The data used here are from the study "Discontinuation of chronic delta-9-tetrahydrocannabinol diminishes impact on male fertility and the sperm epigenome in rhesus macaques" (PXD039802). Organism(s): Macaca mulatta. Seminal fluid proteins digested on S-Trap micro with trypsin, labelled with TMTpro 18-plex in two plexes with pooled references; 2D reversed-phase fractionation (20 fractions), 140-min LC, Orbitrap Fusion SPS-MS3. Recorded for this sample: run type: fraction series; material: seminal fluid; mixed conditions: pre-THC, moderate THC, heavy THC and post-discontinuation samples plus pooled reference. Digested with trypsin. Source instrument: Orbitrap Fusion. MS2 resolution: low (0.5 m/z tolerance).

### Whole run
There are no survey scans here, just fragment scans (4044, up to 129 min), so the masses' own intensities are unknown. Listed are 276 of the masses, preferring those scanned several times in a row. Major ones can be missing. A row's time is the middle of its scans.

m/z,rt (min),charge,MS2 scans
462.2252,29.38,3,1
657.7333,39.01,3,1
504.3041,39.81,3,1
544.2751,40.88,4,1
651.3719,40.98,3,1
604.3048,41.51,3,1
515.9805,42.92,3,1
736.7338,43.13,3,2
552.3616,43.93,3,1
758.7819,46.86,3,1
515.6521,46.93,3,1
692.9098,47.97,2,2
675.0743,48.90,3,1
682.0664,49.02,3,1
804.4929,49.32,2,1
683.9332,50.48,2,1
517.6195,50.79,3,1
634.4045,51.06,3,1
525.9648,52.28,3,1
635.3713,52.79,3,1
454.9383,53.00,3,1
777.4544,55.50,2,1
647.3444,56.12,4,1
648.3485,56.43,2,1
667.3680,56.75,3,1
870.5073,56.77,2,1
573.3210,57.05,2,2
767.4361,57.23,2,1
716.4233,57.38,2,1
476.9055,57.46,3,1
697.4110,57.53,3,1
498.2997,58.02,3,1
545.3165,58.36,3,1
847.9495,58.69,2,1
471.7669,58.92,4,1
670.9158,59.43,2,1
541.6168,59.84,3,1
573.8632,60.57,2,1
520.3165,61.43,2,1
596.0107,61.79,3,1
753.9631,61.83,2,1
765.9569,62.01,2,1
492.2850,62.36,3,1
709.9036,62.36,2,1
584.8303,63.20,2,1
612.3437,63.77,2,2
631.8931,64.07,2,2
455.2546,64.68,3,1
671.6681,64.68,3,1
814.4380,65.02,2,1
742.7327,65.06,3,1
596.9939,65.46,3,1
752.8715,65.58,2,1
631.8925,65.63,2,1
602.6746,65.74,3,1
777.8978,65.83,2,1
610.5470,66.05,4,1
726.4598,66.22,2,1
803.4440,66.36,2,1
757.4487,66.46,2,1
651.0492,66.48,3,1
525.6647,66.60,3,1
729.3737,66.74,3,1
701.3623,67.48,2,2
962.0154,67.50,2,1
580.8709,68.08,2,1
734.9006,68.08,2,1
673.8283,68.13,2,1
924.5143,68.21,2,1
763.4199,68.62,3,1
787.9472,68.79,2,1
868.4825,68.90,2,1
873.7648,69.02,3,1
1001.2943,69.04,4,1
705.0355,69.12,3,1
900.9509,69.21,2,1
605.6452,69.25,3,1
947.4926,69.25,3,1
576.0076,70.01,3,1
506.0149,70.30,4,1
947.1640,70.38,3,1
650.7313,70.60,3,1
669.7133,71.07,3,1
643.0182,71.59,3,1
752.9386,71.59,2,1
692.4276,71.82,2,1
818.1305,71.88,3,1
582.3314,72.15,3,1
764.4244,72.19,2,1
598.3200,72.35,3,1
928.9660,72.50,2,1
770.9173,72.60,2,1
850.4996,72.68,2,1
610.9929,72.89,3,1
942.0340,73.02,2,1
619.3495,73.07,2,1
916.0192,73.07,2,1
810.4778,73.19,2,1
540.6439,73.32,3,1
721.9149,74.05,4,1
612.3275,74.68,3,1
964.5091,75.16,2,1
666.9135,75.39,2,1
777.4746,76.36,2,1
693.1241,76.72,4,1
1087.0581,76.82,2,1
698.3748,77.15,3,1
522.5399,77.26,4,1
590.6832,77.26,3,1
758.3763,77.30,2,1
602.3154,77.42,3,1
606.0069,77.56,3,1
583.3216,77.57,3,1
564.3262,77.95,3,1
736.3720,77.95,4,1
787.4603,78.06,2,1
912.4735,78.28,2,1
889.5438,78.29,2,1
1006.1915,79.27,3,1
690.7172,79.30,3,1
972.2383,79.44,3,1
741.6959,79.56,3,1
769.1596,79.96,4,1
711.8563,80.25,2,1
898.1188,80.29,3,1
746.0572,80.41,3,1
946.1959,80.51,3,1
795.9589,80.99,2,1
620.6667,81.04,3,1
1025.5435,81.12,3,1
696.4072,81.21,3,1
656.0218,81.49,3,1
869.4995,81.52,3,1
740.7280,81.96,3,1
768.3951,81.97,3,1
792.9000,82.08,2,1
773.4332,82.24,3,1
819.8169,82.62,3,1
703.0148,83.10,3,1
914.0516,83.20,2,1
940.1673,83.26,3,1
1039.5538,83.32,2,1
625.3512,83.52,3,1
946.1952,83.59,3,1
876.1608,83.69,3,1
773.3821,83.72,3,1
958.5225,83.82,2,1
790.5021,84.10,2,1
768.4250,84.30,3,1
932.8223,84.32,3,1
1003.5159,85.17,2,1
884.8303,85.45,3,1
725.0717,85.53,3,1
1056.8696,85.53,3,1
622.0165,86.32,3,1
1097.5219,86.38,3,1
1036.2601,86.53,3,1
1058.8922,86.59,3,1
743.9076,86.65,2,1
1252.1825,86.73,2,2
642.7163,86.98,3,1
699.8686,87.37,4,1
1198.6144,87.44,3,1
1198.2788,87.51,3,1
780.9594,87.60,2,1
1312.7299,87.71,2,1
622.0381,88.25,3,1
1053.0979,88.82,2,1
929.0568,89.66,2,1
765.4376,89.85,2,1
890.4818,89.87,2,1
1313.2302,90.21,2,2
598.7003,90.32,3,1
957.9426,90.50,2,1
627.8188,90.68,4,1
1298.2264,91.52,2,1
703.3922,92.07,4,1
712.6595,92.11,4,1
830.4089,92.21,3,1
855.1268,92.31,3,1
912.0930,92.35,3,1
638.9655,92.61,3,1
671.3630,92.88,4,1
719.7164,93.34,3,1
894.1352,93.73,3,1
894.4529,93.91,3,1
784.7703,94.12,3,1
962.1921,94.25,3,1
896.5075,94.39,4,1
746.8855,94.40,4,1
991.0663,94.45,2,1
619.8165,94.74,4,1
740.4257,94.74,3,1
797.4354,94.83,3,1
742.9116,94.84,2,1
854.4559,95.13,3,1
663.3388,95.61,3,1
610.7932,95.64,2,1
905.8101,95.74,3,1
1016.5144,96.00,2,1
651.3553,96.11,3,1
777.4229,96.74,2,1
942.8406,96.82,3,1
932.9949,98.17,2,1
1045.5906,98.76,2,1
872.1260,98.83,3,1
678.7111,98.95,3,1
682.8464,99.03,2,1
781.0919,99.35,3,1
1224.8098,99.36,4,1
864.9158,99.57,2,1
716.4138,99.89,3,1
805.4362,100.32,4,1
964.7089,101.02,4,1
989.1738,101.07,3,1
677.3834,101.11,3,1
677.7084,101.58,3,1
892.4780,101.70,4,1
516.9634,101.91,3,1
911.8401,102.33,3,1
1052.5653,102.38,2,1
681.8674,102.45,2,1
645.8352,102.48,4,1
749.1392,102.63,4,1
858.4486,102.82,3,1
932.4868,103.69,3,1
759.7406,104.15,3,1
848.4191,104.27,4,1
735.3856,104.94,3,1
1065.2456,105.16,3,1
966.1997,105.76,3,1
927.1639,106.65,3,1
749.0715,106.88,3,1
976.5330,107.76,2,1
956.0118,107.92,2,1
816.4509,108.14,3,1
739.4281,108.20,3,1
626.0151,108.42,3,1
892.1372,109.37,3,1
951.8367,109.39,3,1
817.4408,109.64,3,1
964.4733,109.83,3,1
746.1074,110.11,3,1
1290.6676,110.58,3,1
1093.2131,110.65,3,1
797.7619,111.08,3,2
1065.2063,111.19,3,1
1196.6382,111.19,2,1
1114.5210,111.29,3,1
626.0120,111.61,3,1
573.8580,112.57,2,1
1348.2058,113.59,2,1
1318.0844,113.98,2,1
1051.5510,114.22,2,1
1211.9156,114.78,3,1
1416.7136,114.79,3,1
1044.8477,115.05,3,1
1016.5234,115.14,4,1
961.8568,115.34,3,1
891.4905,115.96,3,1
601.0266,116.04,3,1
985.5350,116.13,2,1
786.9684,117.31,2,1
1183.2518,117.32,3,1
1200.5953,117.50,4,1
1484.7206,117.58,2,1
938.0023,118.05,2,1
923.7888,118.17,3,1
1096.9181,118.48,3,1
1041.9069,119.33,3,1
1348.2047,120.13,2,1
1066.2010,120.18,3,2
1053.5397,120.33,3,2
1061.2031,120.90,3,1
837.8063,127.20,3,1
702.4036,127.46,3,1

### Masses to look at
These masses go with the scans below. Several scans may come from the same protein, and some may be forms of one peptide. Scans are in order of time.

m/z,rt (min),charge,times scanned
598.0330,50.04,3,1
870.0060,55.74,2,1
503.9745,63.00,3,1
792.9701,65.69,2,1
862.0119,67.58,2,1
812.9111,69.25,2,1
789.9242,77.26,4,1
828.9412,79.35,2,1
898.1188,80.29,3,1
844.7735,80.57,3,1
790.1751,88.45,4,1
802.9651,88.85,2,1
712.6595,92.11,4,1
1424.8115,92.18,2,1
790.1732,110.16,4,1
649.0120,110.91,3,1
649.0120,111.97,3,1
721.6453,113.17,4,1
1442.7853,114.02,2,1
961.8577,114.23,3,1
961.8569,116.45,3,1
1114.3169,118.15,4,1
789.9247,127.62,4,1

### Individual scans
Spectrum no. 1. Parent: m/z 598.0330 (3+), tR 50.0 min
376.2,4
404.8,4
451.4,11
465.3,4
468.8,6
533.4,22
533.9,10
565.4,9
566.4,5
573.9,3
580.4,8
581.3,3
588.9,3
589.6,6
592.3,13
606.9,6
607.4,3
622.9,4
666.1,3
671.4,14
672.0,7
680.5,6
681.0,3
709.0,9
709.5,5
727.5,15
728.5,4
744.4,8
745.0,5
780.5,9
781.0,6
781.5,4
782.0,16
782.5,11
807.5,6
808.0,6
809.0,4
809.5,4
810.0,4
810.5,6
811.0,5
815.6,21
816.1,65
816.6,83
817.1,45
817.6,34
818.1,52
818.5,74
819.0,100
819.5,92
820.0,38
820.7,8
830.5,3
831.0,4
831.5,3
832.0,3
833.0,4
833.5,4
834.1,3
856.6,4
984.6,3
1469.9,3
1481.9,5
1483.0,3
Best match: [TMTpro]-AK[TMTpro]QEFEK[TMTpro] (90%)
Explained peaks: 533.4: b4++, 727.5: y3+, 671.4: b6++, 592.3: parent-H2O+++, 451.4: y1+, 709.0: y6++, 780.5: a2+, 580.4: y2+, 468.8: b3++, 606.9: b5++, 404.8: b2++, 728.5: y3+ iso1, 856.6: y4+, 376.2: b1+, 984.6: y5+, 581.3: y2+ iso1

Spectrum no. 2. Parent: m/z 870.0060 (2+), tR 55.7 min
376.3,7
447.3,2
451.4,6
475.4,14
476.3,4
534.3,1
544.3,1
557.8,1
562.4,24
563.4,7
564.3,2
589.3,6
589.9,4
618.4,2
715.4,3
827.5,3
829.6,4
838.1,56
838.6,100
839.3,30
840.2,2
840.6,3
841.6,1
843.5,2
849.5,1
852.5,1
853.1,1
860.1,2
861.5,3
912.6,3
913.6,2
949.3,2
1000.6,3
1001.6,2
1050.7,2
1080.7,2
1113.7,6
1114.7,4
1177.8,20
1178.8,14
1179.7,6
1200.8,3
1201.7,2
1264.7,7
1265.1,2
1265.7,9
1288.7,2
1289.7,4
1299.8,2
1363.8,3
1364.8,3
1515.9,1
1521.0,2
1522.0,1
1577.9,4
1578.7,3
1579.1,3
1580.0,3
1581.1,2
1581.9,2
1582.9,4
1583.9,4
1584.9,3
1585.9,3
Best match: [TMTpro]-AVSPPASNM[Oxidation]LK[TMTpro] (99%)
Explained peaks: 562.4: b3+, 1177.8: y8+, 475.4: b2+, 1178.8: y8+ iso1, 1264.7: y9+, 563.4: b3+ iso1, 376.3: b1+, 589.3: y8++, 451.4: y1+, 476.3: b2+ iso1, 1364.8: y10+ iso1, 1000.6: a8+, 912.6: y5+, 827.5: b6+, 1363.8: y10+, 1288.7: b10+, 913.6: y5+ iso1, 447.3: a2+, 544.3: b3-H2O+

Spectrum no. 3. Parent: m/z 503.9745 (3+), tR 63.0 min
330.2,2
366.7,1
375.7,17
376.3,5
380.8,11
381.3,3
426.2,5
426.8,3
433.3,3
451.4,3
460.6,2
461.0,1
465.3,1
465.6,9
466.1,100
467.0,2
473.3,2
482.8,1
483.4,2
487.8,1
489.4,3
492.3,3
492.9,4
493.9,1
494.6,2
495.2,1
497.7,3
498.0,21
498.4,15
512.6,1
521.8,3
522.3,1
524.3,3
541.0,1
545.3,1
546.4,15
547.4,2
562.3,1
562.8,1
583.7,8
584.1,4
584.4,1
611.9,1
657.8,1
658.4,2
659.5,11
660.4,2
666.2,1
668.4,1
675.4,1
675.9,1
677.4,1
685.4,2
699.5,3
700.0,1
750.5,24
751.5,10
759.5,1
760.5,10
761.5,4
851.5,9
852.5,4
Best match: [TMTpro]-QLLTPEHVLR (99%)
Explained peaks: 750.5: y6+, 498.0: parent-H2O+++, 375.7: y6++, 546.4: b2+, 659.5: b3+, 380.8: b4++, 760.5: b4+, 751.5: y6+ iso1, 851.5: y7+, 426.2: y7++, 761.5: b4+ iso1, 852.5: y7+ iso1, 433.3: b1+, 524.3: y4+, 547.4: b2+ iso1, 660.4: b3+ iso1

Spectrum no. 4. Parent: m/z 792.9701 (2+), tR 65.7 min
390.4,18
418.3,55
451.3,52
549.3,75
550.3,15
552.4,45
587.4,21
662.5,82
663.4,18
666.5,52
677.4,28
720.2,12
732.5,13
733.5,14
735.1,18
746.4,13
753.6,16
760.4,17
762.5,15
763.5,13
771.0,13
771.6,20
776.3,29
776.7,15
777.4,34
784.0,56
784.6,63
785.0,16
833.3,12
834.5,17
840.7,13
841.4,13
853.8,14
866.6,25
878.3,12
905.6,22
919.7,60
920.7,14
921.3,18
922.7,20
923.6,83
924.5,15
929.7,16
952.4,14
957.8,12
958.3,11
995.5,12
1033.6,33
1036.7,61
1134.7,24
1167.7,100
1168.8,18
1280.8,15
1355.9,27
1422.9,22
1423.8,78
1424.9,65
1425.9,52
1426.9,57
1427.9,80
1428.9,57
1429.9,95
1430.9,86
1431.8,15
Best match: [TMTpro]-LMIEQNTK[TMTpro] (99%)
Explained peaks: 1167.7: y7+, 923.6: y5+, 662.5: b3+, 549.3: b2+, 1036.7: y6+, 919.7: b5+, 784.0: parent-H2O++, 418.3: b1+, 451.3: y1+, 666.5: y3+, 552.4: y2+, 1033.6: b6+, 1134.7: b7+, 1168.8: y7+ iso1, 663.4: b3+ iso1, 390.4: a1+, 924.5: y5+ iso1, 550.3: b2+ iso1, 920.7: b5+ iso1

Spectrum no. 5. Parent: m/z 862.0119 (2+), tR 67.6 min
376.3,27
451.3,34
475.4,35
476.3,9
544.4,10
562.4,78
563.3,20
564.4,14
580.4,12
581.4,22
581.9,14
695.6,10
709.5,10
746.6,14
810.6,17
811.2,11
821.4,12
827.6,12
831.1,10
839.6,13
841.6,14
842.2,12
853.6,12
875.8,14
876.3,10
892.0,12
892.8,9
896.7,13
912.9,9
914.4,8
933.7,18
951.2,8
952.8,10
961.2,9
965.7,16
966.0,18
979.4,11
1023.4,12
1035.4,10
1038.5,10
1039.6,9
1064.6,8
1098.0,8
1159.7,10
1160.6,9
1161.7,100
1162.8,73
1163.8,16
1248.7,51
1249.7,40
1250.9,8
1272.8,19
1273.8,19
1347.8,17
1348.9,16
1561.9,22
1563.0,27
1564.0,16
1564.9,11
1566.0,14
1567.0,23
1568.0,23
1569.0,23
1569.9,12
Compared with scan 2, this peptide measures about 15.99 Da lighter. Recurring here: that scan's b1+, b2+, b3+, b6+ and y1+. Moved by the same mass, divided by the ion's charge: that scan's b10+ to 1272.8, y8+ to 1161.7, y8++ to 581.4, y9+ to 1248.7, y10+ to 1347.8.
Best match: [TMTpro]-AVSPPASNMLK[TMTpro] (99%)
Explained peaks: 1161.7: y8+, 562.4: b3+, 1162.8: y8+ iso1, 1248.7: y9+, 1249.7: y9+ iso1, 475.4: b2+, 451.3: y1+, 376.3: b1+, 581.4: y8++, 563.3: b3+ iso1, 1272.8: b10+, 1273.8: b10+ iso1, 1347.8: y10+, 1348.9: y10+ iso1, 896.7: y5+ or b7-H2O+, 827.6: b6+, 1159.7: b9+, 544.4: b3-H2O+, 695.6: y3+, 476.3: b2+ iso1, 1160.6: b9+ iso1, 914.4: b7+, 1064.6: y7+

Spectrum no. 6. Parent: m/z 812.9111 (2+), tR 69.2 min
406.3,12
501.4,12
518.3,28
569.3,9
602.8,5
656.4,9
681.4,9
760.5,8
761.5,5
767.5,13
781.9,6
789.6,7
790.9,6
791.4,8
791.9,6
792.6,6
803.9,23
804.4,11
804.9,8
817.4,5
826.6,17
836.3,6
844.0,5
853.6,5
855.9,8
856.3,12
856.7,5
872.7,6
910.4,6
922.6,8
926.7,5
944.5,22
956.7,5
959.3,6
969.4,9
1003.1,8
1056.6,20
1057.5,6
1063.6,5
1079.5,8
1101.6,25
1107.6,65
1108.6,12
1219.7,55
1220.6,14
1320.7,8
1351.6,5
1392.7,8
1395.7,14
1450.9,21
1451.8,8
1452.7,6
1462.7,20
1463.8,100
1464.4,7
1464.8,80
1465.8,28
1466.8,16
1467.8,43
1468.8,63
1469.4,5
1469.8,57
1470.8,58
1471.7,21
Best match: [TMTpro]-TYSC[Carbamidomethyl]QYPFVR (99%)
Explained peaks: 1107.6: b6+, 1219.7: y9+, 518.3: y4+, 803.9: parent-H2O++, 944.5: b5+, 1450.9: b9+, 1056.6: y8+, 1220.6: y9+ iso1, 501.4: y4-NH3+, 1108.6: b6+ iso1, 406.3: b1+, 569.3: b2+, 969.4: y7+, 656.4: b3+, 681.4: y5+, 1451.8: b9+ iso1, 791.4: y6-H2O+, 1079.5: a6+, 1057.5: y8+ iso1, 1351.6: b8+, 926.7: b5-H2O+

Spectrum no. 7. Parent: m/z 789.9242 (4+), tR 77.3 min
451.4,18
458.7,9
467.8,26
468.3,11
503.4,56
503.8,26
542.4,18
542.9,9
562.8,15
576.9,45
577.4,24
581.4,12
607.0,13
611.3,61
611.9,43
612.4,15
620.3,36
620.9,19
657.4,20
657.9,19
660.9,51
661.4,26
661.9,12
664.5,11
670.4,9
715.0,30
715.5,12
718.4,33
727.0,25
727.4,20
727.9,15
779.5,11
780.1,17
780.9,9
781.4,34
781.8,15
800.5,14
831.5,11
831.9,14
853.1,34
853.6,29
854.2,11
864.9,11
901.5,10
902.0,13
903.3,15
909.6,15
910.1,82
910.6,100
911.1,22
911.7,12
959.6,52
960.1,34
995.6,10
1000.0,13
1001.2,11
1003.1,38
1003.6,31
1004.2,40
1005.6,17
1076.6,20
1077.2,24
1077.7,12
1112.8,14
Best match: [TMTpro]-LYHSEAFSVNFEDTEEAK[TMTpro]K[TMTpro] (99%)
Explained peaks: 910.1: y10++, 503.4: b6++, 959.6: y11++, 576.9: b7++, 1003.1: y12++, 620.3: b8++, 853.1: y9++, 718.4: b3+ or y13+++, 467.8: b5++, 727.0: b10++, 1076.6: y13++, 451.4: y1+, 1005.6: b6+, 800.5: b11++, 607.0: y5++ or y10+++, 581.4: b2+, 864.9: b12++

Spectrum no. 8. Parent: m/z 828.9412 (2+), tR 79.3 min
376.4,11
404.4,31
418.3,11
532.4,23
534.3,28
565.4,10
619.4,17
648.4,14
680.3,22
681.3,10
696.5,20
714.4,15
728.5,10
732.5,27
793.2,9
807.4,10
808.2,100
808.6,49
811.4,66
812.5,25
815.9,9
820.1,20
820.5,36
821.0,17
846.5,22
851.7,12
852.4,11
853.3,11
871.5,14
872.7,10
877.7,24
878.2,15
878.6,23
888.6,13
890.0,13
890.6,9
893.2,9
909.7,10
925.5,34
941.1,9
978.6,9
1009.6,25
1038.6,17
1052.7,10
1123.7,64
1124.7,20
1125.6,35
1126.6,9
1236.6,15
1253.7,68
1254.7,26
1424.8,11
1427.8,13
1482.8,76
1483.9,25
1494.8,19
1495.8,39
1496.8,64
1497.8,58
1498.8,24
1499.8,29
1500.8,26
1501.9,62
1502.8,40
Best match: [TMTpro]-VQSINYNPFDR (99%)
Explained peaks: 1482.8: b10+, 1253.7: y10+, 811.4: y6+, 1123.7: b7+, 1125.6: y9+, 925.5: y7+, 404.4: b1+, 534.3: y4+, 732.5: b4+, 1254.7: y10+ iso1, 1009.6: b6+, 1483.9: b10+ iso1, 812.5: y6+ iso1, 532.4: b2+, 846.5: b5+, 820.1: parent-H2O++, 1124.7: b7+ iso1, 1038.6: y8+, 619.4: b3+, 714.4: b4-H2O+, 1236.6: y10-NH3+, 648.4: y5+, 376.4: a1+, 1126.6: y9+ iso1

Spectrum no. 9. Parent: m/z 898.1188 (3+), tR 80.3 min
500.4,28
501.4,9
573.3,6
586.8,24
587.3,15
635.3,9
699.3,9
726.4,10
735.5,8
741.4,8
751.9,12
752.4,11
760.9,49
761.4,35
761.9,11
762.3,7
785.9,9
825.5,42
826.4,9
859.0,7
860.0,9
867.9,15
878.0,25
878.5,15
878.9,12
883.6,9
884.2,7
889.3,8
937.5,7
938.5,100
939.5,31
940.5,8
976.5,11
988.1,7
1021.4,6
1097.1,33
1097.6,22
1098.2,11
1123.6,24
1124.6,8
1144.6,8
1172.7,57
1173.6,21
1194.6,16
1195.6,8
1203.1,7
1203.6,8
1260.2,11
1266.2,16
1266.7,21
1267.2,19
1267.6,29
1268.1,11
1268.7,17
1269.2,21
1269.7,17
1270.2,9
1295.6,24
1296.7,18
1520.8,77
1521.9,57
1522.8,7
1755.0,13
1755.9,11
Best match: [TMTpro]-C[Carbamidomethyl]TC[Carbamidomethyl]VLPHPQTAFC[Carbamidomethyl]NSDLVIR (99%)
Explained peaks: 938.5: b5+, 1520.8: y13+, 1172.7: b7+, 1521.9: y13+ iso1, 760.9: y13++, 825.5: b4+, 1097.1: b16++, 939.5: b5+ iso1, 500.4: y4+, 878.0: y15++, 1295.6: y11+, 586.8: b7++, 1123.6: y9+, 1173.6: b7+ iso1, 1296.7: y11+ iso1, 1269.7: b8+, 1194.6: y10+, 1755.0: y15+, 751.9: y13-H2O++, 976.5: y8+, 1755.9: y15+ iso1, 726.4: b3+, 635.3: b8++, 826.4: b4+ iso1, 699.3: b9++, 501.4: y4+ iso1, 1195.6: y10+ iso1, 1144.6: a7+ or b17-H2O++, 1124.6: y9+ iso1, 1203.6: b18++, 859.0: b12++

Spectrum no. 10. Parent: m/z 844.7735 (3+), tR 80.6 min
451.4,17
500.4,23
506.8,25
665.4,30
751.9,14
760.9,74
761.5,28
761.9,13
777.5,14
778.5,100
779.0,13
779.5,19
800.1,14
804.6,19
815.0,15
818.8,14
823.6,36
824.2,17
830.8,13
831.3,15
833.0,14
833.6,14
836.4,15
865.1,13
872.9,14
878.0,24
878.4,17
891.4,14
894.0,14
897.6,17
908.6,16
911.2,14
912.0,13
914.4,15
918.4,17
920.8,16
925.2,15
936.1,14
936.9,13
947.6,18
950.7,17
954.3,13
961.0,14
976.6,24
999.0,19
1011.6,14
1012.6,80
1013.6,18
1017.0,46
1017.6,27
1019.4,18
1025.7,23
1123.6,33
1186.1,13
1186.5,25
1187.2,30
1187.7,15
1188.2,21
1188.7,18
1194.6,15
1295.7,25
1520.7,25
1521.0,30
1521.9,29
Against scan 9, the neutral mass is about 160.04 Da lighter. The peaks in common include scan 9's y4+, y8+, y9+, y10+, y11+, y13+, y13++ and y15++. Shifted by that mass, divided by the ion's charge: that scan's b4+ to 665.4 (b3+ here), b5+ to 778.5 (b4+ here), b7+ to 1012.6 (b6+ here), b7++ to 506.8 (b6++ here), b12++ to 779.0 (b11++ here).
Best match: [TMTpro]-TC[Carbamidomethyl]VLPHPQTAFC[Carbamidomethyl]NSDLVIR (90%)
Explained peaks: 778.5: b4+, 1012.6: b6+, 760.9: y13++, 1017.0: b15++, 1123.6: y9+, 665.4: b3+, 506.8: b6++, 1295.7: y11+, 1520.7: y13+, 976.6: y8+, 878.0: y15++, 500.4: y4+, 1013.6: b6+ iso1, 950.7: b14-H2O++, 1194.6: y10+, 779.0: b11++

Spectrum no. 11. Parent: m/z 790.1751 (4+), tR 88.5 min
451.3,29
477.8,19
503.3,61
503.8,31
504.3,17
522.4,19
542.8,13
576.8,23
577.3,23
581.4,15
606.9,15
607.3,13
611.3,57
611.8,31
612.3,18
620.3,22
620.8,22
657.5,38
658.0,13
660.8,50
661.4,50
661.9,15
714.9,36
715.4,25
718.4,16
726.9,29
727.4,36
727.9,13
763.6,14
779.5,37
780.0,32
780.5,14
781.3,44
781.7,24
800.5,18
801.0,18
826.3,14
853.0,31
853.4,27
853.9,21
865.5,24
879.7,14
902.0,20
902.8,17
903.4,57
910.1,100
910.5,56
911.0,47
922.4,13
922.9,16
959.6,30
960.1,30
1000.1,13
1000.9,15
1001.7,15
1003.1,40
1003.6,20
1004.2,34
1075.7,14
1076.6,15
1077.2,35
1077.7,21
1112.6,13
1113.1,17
Best match: [TMTpro]-LYHSEAFSVNFEDTEEAK[TMTpro]K[TMTpro] isolated at M+1 (60%); else [TMTpro]-LYHSEAFSVN[Deamidated]FEDTEEAK[TMTpro]K[TMTpro] (25%)
The extra dalton could be deamidation or an isotope peak.
Explained peaks (top candidate): 910.1: y10++, 503.3: b6++, 1003.1: y12++, 657.5: y6++, 714.9: y7++, 853.0: y9++, 959.6: y11++, 726.9: b10++, 451.3: y1+, 576.8: b7++, 620.3: b8++, 800.5: b11++, 718.4: b3+, 1076.6: y13++, 581.4: b2+, 922.4: b13++

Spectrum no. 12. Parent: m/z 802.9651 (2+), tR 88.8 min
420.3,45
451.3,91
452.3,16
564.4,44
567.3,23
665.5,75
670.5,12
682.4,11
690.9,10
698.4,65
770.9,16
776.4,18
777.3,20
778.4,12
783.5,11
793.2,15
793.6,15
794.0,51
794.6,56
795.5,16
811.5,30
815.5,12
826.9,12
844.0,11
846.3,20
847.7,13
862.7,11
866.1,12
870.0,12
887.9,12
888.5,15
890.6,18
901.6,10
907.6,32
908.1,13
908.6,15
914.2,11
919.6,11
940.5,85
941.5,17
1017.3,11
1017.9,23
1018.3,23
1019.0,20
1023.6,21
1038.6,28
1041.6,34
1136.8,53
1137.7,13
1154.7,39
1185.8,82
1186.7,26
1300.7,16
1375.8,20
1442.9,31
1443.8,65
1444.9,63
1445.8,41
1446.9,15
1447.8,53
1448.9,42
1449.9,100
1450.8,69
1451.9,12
Best match: [TMTpro]-DFMLETIK[TMTpro] (99%)
Explained peaks: 451.3: y1+, 940.5: b5+, 1185.8: y7+, 665.5: y3+, 698.4: b3+, 794.6: y4+, 794.0: parent-H2O++, 420.3: b1+, 564.4: y2+, 1154.7: b7+, 1041.6: b6+, 907.6: y5+, 811.5: b4+, 1038.6: y6+, 1186.7: y7+ iso1, 567.3: b2+, 1023.6: b6-H2O+, 890.6: y5-NH3+, 941.5: b5+ iso1, 795.5: y4+ iso1, 452.3: y1+ iso1, 670.5: a3+, 783.5: a4+

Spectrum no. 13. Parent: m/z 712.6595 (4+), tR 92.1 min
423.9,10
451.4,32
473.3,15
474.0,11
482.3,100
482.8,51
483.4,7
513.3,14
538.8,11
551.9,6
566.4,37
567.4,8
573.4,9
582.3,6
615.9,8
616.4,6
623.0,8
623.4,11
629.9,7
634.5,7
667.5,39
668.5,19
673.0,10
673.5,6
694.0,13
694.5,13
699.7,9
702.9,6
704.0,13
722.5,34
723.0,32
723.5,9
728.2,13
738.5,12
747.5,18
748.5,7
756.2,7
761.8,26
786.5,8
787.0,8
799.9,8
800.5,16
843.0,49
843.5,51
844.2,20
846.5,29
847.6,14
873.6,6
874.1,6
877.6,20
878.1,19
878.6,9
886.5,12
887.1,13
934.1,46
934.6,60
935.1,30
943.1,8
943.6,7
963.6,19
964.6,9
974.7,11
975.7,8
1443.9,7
Best match: [TMTpro]-SIELVQQQNVQLSLPQATDK[TMTpro] (99%)
Explained peaks: 482.3: y6++, 843.0: b12++, 934.1: b14-H2O++, 667.5: y3+, 566.4: y2+, 722.5: b10++, 451.4: y1+, 846.5: b5+, 877.6: b13-H2O++, 963.6: y6+, 668.5: y3+ iso1, 747.5: b4+, 800.5: y12-H2O++, 847.6: b5+ iso1, 694.0: y10-H2O++, 738.5: y4+, 886.5: b13++, 538.8: y7++, 974.7: b6+, 673.0: b9++, 423.9: b5++, 964.6: y6+ iso1, 567.4: y2+ iso1, 943.1: b14++, 615.9: b8++, 975.7: b6+ iso1, 786.5: b11++, 748.5: b4+ iso1, 1443.9: b10+, 634.5: b3+, 551.9: b7++, 582.3: y8++, 873.6: y13++, 616.4: b3-H2O+, 702.9: y10++

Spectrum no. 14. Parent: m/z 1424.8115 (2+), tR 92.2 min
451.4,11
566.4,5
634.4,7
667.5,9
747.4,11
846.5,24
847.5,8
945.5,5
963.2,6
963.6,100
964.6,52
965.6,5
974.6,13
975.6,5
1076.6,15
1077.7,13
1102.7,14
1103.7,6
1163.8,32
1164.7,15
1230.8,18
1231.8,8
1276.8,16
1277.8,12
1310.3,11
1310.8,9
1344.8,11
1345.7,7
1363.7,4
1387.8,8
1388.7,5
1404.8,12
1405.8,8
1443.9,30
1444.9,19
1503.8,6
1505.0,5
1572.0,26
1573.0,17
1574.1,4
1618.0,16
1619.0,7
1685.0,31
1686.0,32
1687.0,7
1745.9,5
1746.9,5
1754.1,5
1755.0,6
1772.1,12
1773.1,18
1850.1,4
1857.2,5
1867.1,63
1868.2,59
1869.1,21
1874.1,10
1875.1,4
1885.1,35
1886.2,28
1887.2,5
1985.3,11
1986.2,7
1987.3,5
Best match: [TMTpro]-SIELVQQQNVQLSLPQATDK[TMTpro] isolated at M+1 (98%)
Explained peaks: 963.6: y6+, 1867.1: b14-H2O+, 1868.2: b14-H2O+ iso1, 964.6: y6+ iso1, 1885.1: b14+, 1163.8: y8+, 1686.0: b12+ iso1, 1685.0: b12+, 1443.9: b10+, 1886.2: b14+ iso1, 1572.0: b11+, 846.5: b5+, 1444.9: b10+ iso1, 1230.8: b8+, 1573.0: b11+ iso1, 1618.0: y12+, 1276.8: y9+, 1164.7: y8+ iso1, 1076.6: y7+, 1102.7: b7+, 974.6: b6+, 1772.1: b13+, 1277.8: y9+ iso1, 1404.8: y10+, 1344.8: b9+, 747.4: b4+, 451.4: y1+, 1874.1: y14+, 667.5: y3+, 847.5: b5+ iso1, 1405.8: y10+ iso1, 1387.8: y10-NH3+, 1231.8: b8+ iso1, 634.4: b3+, 1619.0: y12+ iso1, 1345.7: b9+ iso1, 1755.0: b13-NH3+, 1503.8: y11+, 1103.7: b7+ iso1, 975.6: b6+ iso1, 1754.1: b13-H2O+, 1745.9: y13+, 566.4: y2+, 945.5: y6-H2O+, 1388.7: y10-NH3+ iso1, 1746.9: y13+ iso1, 1875.1: y14+ iso1

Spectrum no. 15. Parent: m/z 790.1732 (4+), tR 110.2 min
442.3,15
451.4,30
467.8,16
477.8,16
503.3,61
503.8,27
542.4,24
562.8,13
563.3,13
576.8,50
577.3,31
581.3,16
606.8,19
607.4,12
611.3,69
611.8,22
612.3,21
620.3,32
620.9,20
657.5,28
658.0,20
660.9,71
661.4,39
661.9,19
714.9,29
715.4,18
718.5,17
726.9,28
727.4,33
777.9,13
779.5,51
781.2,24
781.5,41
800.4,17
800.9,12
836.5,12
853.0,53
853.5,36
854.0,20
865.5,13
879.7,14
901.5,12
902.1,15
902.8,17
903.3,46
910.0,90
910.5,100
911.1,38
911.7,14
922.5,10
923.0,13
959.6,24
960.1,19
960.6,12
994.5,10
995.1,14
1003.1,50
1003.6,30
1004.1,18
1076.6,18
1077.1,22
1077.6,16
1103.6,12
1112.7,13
Against scan 7, this peptide measures about 1.00 Da heavier. The peaks in common include scan 7's b8++, b10++, b11++, y1+, y9++, y10++, y11++ and y12++.
Best match: [TMTpro]-LYHSEAFSVN[Deamidated]FEDTEEAK[TMTpro]K[TMTpro] (50%); else [TMTpro]-LYHSEAFSVNFEDTEEAK[TMTpro]K[TMTpro] isolated at M+1 (45%)
The extra dalton could be deamidation or an isotope peak.
Explained peaks (top candidate): 910.5: y10++, 503.3: b6++, 853.0: y9++, 576.8: b7++, 903.3: b18+++, 727.4: b10++, 620.3: b8++, 451.4: y1+, 1003.6: y12++, 1077.1: y13++, 960.1: y11++, 467.8: b5++, 581.3: b2+, 923.0: b13++, 1112.7: y14++, 800.9: b11++

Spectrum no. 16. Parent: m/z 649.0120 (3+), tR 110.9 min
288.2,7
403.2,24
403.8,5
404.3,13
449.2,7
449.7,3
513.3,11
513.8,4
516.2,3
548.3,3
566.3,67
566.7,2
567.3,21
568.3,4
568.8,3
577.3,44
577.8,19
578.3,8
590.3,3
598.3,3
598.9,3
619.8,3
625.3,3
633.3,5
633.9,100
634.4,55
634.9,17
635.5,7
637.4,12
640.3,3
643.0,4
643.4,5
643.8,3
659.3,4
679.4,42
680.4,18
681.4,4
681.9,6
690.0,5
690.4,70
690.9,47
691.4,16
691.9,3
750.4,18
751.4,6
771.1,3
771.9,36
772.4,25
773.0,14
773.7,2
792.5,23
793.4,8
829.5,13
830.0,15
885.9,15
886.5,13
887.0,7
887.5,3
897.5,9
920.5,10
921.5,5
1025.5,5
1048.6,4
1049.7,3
Best match: [TMTpro]-VEGC[Carbamidomethyl]FQQLLYDIR (99%)
Explained peaks: 633.9: b8++, 690.4: b9++, 566.3: y4+, 577.3: b7++, 679.4: y5+, 772.4: b10++, 403.2: y3+, 792.5: y6+, 680.4: y5+ iso1, 750.4: b4+, 885.9: b12++, 829.5: b11++, 513.3: b6++, 920.5: y7+, 897.5: b5+, 793.4: y6+ iso1, 288.2: y2+, 751.4: b4+ iso1, 921.5: y7+ iso1, 1025.5: b6+, 1048.6: y8+, 590.3: b3+, 548.3: y4-H2O+, 598.3: y9++, 1049.7: y8+ iso1

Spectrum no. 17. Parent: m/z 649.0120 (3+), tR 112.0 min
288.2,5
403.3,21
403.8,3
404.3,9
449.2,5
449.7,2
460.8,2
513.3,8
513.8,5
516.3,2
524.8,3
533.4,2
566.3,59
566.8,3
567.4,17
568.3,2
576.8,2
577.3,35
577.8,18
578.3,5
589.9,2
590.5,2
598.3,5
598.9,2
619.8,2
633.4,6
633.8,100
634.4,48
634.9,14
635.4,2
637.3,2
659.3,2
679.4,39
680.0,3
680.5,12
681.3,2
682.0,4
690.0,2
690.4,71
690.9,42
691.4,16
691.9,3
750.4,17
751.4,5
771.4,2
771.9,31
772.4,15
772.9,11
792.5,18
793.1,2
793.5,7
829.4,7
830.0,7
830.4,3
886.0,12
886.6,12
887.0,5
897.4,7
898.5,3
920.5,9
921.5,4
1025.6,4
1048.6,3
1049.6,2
The same precursor as scan 16. The peaks in common include scan 16's y2+, y3+, y4+, y5+, y6+, y7+, y8+ and y9++.
Best match: [TMTpro]-VEGC[Carbamidomethyl]FQQLLYDIR (99%)
Explained peaks: 633.8: b8++, 690.4: b9++, 566.3: y4+, 679.4: y5+, 577.3: b7++, 403.3: y3+, 792.5: y6+, 750.4: b4+, 886.0: b12++, 920.5: y7+, 513.3: b6++, 829.4: b11++, 897.4: b5+, 288.2: y2+, 598.3: y9++, 751.4: b4+ iso1, 921.5: y7+ iso1, 1025.6: b6+, 524.8: y8++, 898.5: b5+ iso1, 1048.6: y8+, 771.4: y12++, 590.5: b3+, 1049.6: y8+ iso1, 533.4: b2+

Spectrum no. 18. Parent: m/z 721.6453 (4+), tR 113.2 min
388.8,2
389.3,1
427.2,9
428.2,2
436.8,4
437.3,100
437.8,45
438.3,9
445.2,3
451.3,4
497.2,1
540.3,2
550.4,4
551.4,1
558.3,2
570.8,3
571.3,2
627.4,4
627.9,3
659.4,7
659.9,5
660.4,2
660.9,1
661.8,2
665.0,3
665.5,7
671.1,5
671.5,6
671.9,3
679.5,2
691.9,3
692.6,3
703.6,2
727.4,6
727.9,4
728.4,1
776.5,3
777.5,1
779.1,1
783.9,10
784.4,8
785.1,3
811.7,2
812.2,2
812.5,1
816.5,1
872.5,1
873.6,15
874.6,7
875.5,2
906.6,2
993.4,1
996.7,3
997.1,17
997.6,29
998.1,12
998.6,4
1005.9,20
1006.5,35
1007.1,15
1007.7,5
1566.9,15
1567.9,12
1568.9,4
Best match: [TMTpro]-GTEAAGAMFLEAIPM[Oxidation]SIPPEVK[TMTpro] (90%)
Explained peaks: 437.3: y5++, 1006.5: b17++, 997.1: b17-H2O++, 873.6: y5+, 1566.9: b13+, 1567.9: b13+ iso1, 783.9: b13++, 659.4: y9++, 874.6: y5+ iso1, 727.4: b12++, 451.3: y1+, 550.4: y2+, 776.5: y4+, 691.9: b11++, 679.5: y3+, 551.4: y2+ iso1, 777.5: y4+ iso1

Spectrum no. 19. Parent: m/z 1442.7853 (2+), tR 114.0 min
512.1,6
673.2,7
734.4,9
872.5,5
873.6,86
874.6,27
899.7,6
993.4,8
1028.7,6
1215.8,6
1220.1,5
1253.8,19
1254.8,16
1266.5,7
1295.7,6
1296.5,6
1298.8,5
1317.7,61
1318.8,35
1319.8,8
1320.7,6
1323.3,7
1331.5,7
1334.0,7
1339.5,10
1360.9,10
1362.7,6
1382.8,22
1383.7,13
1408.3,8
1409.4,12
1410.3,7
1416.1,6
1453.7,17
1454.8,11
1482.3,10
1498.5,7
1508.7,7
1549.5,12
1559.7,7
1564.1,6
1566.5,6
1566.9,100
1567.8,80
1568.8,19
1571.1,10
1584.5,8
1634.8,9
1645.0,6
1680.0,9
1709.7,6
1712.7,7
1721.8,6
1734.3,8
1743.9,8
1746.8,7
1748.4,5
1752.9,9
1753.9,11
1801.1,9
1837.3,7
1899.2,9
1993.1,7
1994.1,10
Best match: [TMTpro]-GTEAAGAMFLEAIPM[Oxidation]SIPPEVK[TMTpro] isolated at M+1 (90%)
Explained peaks: 1566.9: b13+, 873.6: y5+, 1567.8: b13+ iso1, 1317.7: y9+, 1318.8: y9+ iso1, 874.6: y5+ iso1, 1382.8: b11+, 1253.8: b10+, 1453.7: b12+, 1254.8: b10+ iso1, 1383.7: b11+ iso1, 1454.8: b12+ iso1, 1994.1: b17-H2O+ iso1, 734.4: b5+, 1743.9: y13+, 993.4: b8+, 1993.1: b17-H2O+, 872.5: y13++

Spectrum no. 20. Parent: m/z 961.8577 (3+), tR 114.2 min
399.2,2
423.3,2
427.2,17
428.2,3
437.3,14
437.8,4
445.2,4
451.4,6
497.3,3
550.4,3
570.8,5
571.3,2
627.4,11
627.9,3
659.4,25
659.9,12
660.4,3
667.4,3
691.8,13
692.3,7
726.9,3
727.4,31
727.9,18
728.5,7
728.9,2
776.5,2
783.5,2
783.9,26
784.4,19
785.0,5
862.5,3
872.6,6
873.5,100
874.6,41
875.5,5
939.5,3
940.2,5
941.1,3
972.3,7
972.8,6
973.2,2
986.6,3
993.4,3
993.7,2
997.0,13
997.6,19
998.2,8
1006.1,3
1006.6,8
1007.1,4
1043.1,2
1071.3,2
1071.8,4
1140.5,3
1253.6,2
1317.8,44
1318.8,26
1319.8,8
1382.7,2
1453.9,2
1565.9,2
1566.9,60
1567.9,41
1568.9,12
Same neutral mass as scan 18, in a different charge state. Recurring here: scan 18's b13++, b17++, y1+, y2+, y4+, y5+, y5++ and y9++.
Best match: [TMTpro]-GTEAAGAMFLEAIPM[Oxidation]SIPPEVK[TMTpro] (99%)
Explained peaks: 873.5: y5+, 1566.9: b13+, 1317.8: y9+, 1567.9: b13+ iso1, 874.6: y5+ iso1, 727.4: b12++, 783.9: b13++, 1318.8: y9+ iso1, 659.4: y9++, 437.3: y5++, 691.8: b11++, 997.0: b17-H2O++, 627.4: b10++, 872.6: y13++, 451.4: y1+, 445.2: b2-H2O+, 1006.1: b17++, 862.5: b7+, 993.4: b8+, 986.6: y6+, 1140.5: b9+, 550.4: y2+, 776.5: y4+, 1453.9: b12+, 1382.7: b11+, 1253.6: b10+

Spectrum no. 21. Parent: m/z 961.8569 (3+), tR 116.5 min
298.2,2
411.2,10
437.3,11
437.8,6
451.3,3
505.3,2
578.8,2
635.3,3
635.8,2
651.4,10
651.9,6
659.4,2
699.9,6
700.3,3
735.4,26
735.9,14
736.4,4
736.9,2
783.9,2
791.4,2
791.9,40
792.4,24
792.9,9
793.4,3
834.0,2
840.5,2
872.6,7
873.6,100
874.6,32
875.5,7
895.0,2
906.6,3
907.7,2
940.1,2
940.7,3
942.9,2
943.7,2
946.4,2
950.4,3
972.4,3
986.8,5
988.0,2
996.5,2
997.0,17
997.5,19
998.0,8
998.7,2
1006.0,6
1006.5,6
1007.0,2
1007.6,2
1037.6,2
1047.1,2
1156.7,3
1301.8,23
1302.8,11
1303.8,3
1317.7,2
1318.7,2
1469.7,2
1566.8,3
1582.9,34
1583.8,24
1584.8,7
Same precursor as scan 20, but 2 min later. A modification may sit on another residue here, which would move the fragments between the two sites. Recurring here: that scan's b17++, y1+, y5+, y5++ and y6+.
Best match: [TMTpro]-GTEAAGAM[Oxidation]FLEAIPMSIPPEVK[TMTpro] (90%)
Explained peaks: 873.6: y5+, 791.9: b13++, 1582.9: b13+, 874.6: y5+ iso1, 735.4: b12++, 1583.8: b13+ iso1, 1301.8: y9+, 997.0: b17-H2O++, 437.3: y5++, 1302.8: y9+ iso1, 651.4: y9++, 699.9: b11++, 1006.0: b17++, 986.8: y6+, 451.3: y1+, 1156.7: b9+, 940.7: b16-H2O++, 1469.7: b12+, 791.4: b6+

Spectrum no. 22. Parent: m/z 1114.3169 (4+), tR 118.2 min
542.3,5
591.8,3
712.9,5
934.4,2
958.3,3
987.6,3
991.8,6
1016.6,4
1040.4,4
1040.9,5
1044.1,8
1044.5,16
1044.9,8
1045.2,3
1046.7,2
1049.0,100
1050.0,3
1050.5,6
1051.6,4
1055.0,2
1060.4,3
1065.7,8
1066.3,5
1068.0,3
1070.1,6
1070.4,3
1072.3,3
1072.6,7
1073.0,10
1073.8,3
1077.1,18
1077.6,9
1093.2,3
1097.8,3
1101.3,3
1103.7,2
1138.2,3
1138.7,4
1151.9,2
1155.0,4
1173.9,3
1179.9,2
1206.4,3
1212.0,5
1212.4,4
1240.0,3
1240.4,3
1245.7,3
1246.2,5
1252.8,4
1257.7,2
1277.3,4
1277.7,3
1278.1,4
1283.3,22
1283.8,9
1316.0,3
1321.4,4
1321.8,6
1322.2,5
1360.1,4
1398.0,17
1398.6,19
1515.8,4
Best match: no confident match

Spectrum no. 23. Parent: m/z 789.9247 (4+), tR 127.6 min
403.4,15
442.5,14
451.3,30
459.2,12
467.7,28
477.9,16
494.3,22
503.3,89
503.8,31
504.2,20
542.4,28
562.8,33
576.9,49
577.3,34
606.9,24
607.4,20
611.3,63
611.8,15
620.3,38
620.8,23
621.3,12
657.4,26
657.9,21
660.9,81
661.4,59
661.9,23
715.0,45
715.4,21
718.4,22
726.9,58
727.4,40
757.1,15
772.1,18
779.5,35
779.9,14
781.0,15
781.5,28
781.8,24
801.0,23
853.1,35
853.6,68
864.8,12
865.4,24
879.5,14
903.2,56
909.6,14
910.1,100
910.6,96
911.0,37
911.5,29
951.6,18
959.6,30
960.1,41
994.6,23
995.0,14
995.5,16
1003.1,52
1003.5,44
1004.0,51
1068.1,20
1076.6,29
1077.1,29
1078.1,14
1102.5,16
Same precursor as scan 7, but 50 min later. Shared peaks include scan 7's b10++, b12++, y1+, y9++, y10++, y11++, y12++ and y13++.
Best match: [TMTpro]-LYHSEAFSVNFEDTEEAK[TMTpro]K[TMTpro] (99%)
Explained peaks: 910.1: y10++, 503.3: b6++, 726.9: b10++, 1003.1: y12++, 576.9: b7++, 620.3: b8++, 853.1: y9++, 959.6: y11++, 451.3: y1+, 1076.6: y13++, 542.4: y4++, 718.4: b3+, 477.9: y3++, 403.4: b4++, 442.5: y2++, 864.8: b12++

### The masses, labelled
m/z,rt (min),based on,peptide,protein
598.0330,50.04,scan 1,[TMTpro]-AK[TMTpro]QEFEK[TMTpro],Hyaluronidase (A0A8J8Y560)
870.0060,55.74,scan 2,[TMTpro]-AVSPPASNM[Oxidation]LK[TMTpro],CRISP3
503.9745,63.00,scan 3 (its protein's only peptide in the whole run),[TMTpro]-QLLTPEHVLR,AGRN (rests on one peptide)
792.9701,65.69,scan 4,[TMTpro]-LMIEQNTK[TMTpro],SERPINA1
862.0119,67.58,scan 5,[TMTpro]-AVSPPASNMLK[TMTpro],CRISP3
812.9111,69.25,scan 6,[TMTpro]-TYSC[Carbamidomethyl]QYPFVR,CRISP3
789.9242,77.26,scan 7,[TMTpro]-LYHSEAFSVNFEDTEEAK[TMTpro]K[TMTpro],SERPINA1
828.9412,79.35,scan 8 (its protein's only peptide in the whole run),[TMTpro]-VQSINYNPFDR,OLFM4 (rests on one peptide)
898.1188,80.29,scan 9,[TMTpro]-C[Carbamidomethyl]TC[Carbamidomethyl]VLPHPQTAFC[Carbamidomethyl]NSDLVIR,TIMP1
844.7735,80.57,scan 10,[TMTpro]-TC[Carbamidomethyl]VLPHPQTAFC[Carbamidomethyl]NSDLVIR,TIMP1
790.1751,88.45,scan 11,[TMTpro]-LYHSEAFSVNFEDTEEAK[TMTpro]K[TMTpro] isolated at M+1 (uncertain),SERPINA1
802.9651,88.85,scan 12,[TMTpro]-DFMLETIK[TMTpro],Hyaluronidase (A0A8J8Y560)
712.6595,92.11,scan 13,[TMTpro]-SIELVQQQNVQLSLPQATDK[TMTpro],Hyaluronidase (A0A8J8Y560)
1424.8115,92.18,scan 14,[TMTpro]-SIELVQQQNVQLSLPQATDK[TMTpro] isolated at M+1,Hyaluronidase (A0A8J8Y560)
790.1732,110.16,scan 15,[TMTpro]-LYHSEAFSVN[Deamidated]FEDTEEAK[TMTpro]K[TMTpro] (uncertain),SERPINA1
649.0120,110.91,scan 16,[TMTpro]-VEGC[Carbamidomethyl]FQQLLYDIR,TSPAN1
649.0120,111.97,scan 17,[TMTpro]-VEGC[Carbamidomethyl]FQQLLYDIR,TSPAN1
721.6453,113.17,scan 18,[TMTpro]-GTEAAGAMFLEAIPM[Oxidation]SIPPEVK[TMTpro],SERPINA1
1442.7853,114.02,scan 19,[TMTpro]-GTEAAGAMFLEAIPM[Oxidation]SIPPEVK[TMTpro] isolated at M+1,SERPINA1
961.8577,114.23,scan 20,[TMTpro]-GTEAAGAMFLEAIPM[Oxidation]SIPPEVK[TMTpro],SERPINA1
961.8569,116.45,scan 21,[TMTpro]-GTEAAGAM[Oxidation]FLEAIPMSIPPEVK[TMTpro],SERPINA1
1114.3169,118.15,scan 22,unknown,-
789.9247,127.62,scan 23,[TMTpro]-LYHSEAFSVNFEDTEEAK[TMTpro]K[TMTpro],SERPINA1

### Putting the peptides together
- Scans 1, 12, 13 and 14: 3 peptides of Hyaluronidase (EGK_14090, A0A8J8Y560). These scans cover residues 168-194 and 198-205 of its 512 residues.
- Scans 2, 5 and 6: 2 peptides of Cysteine rich secretory protein 3 (CRISP3, F7FY55). These scans cover residues 102-112 and 272-281 of its 295 residues.
- Scans 4, 7, 11, 15, 18, 19, 20, 21 and 23: 3 peptides of Alpha-1-antitrypsin (SERPINA1, F6U0C8). These scans cover residues 201-219, 408-429 and 437-444 of its 458 residues.
- Scans 9 and 10: 2 peptides of Metalloproteinase inhibitor 1 (TIMP1, Q95KL9). These scans cover residues 24-43 of its 207 residues.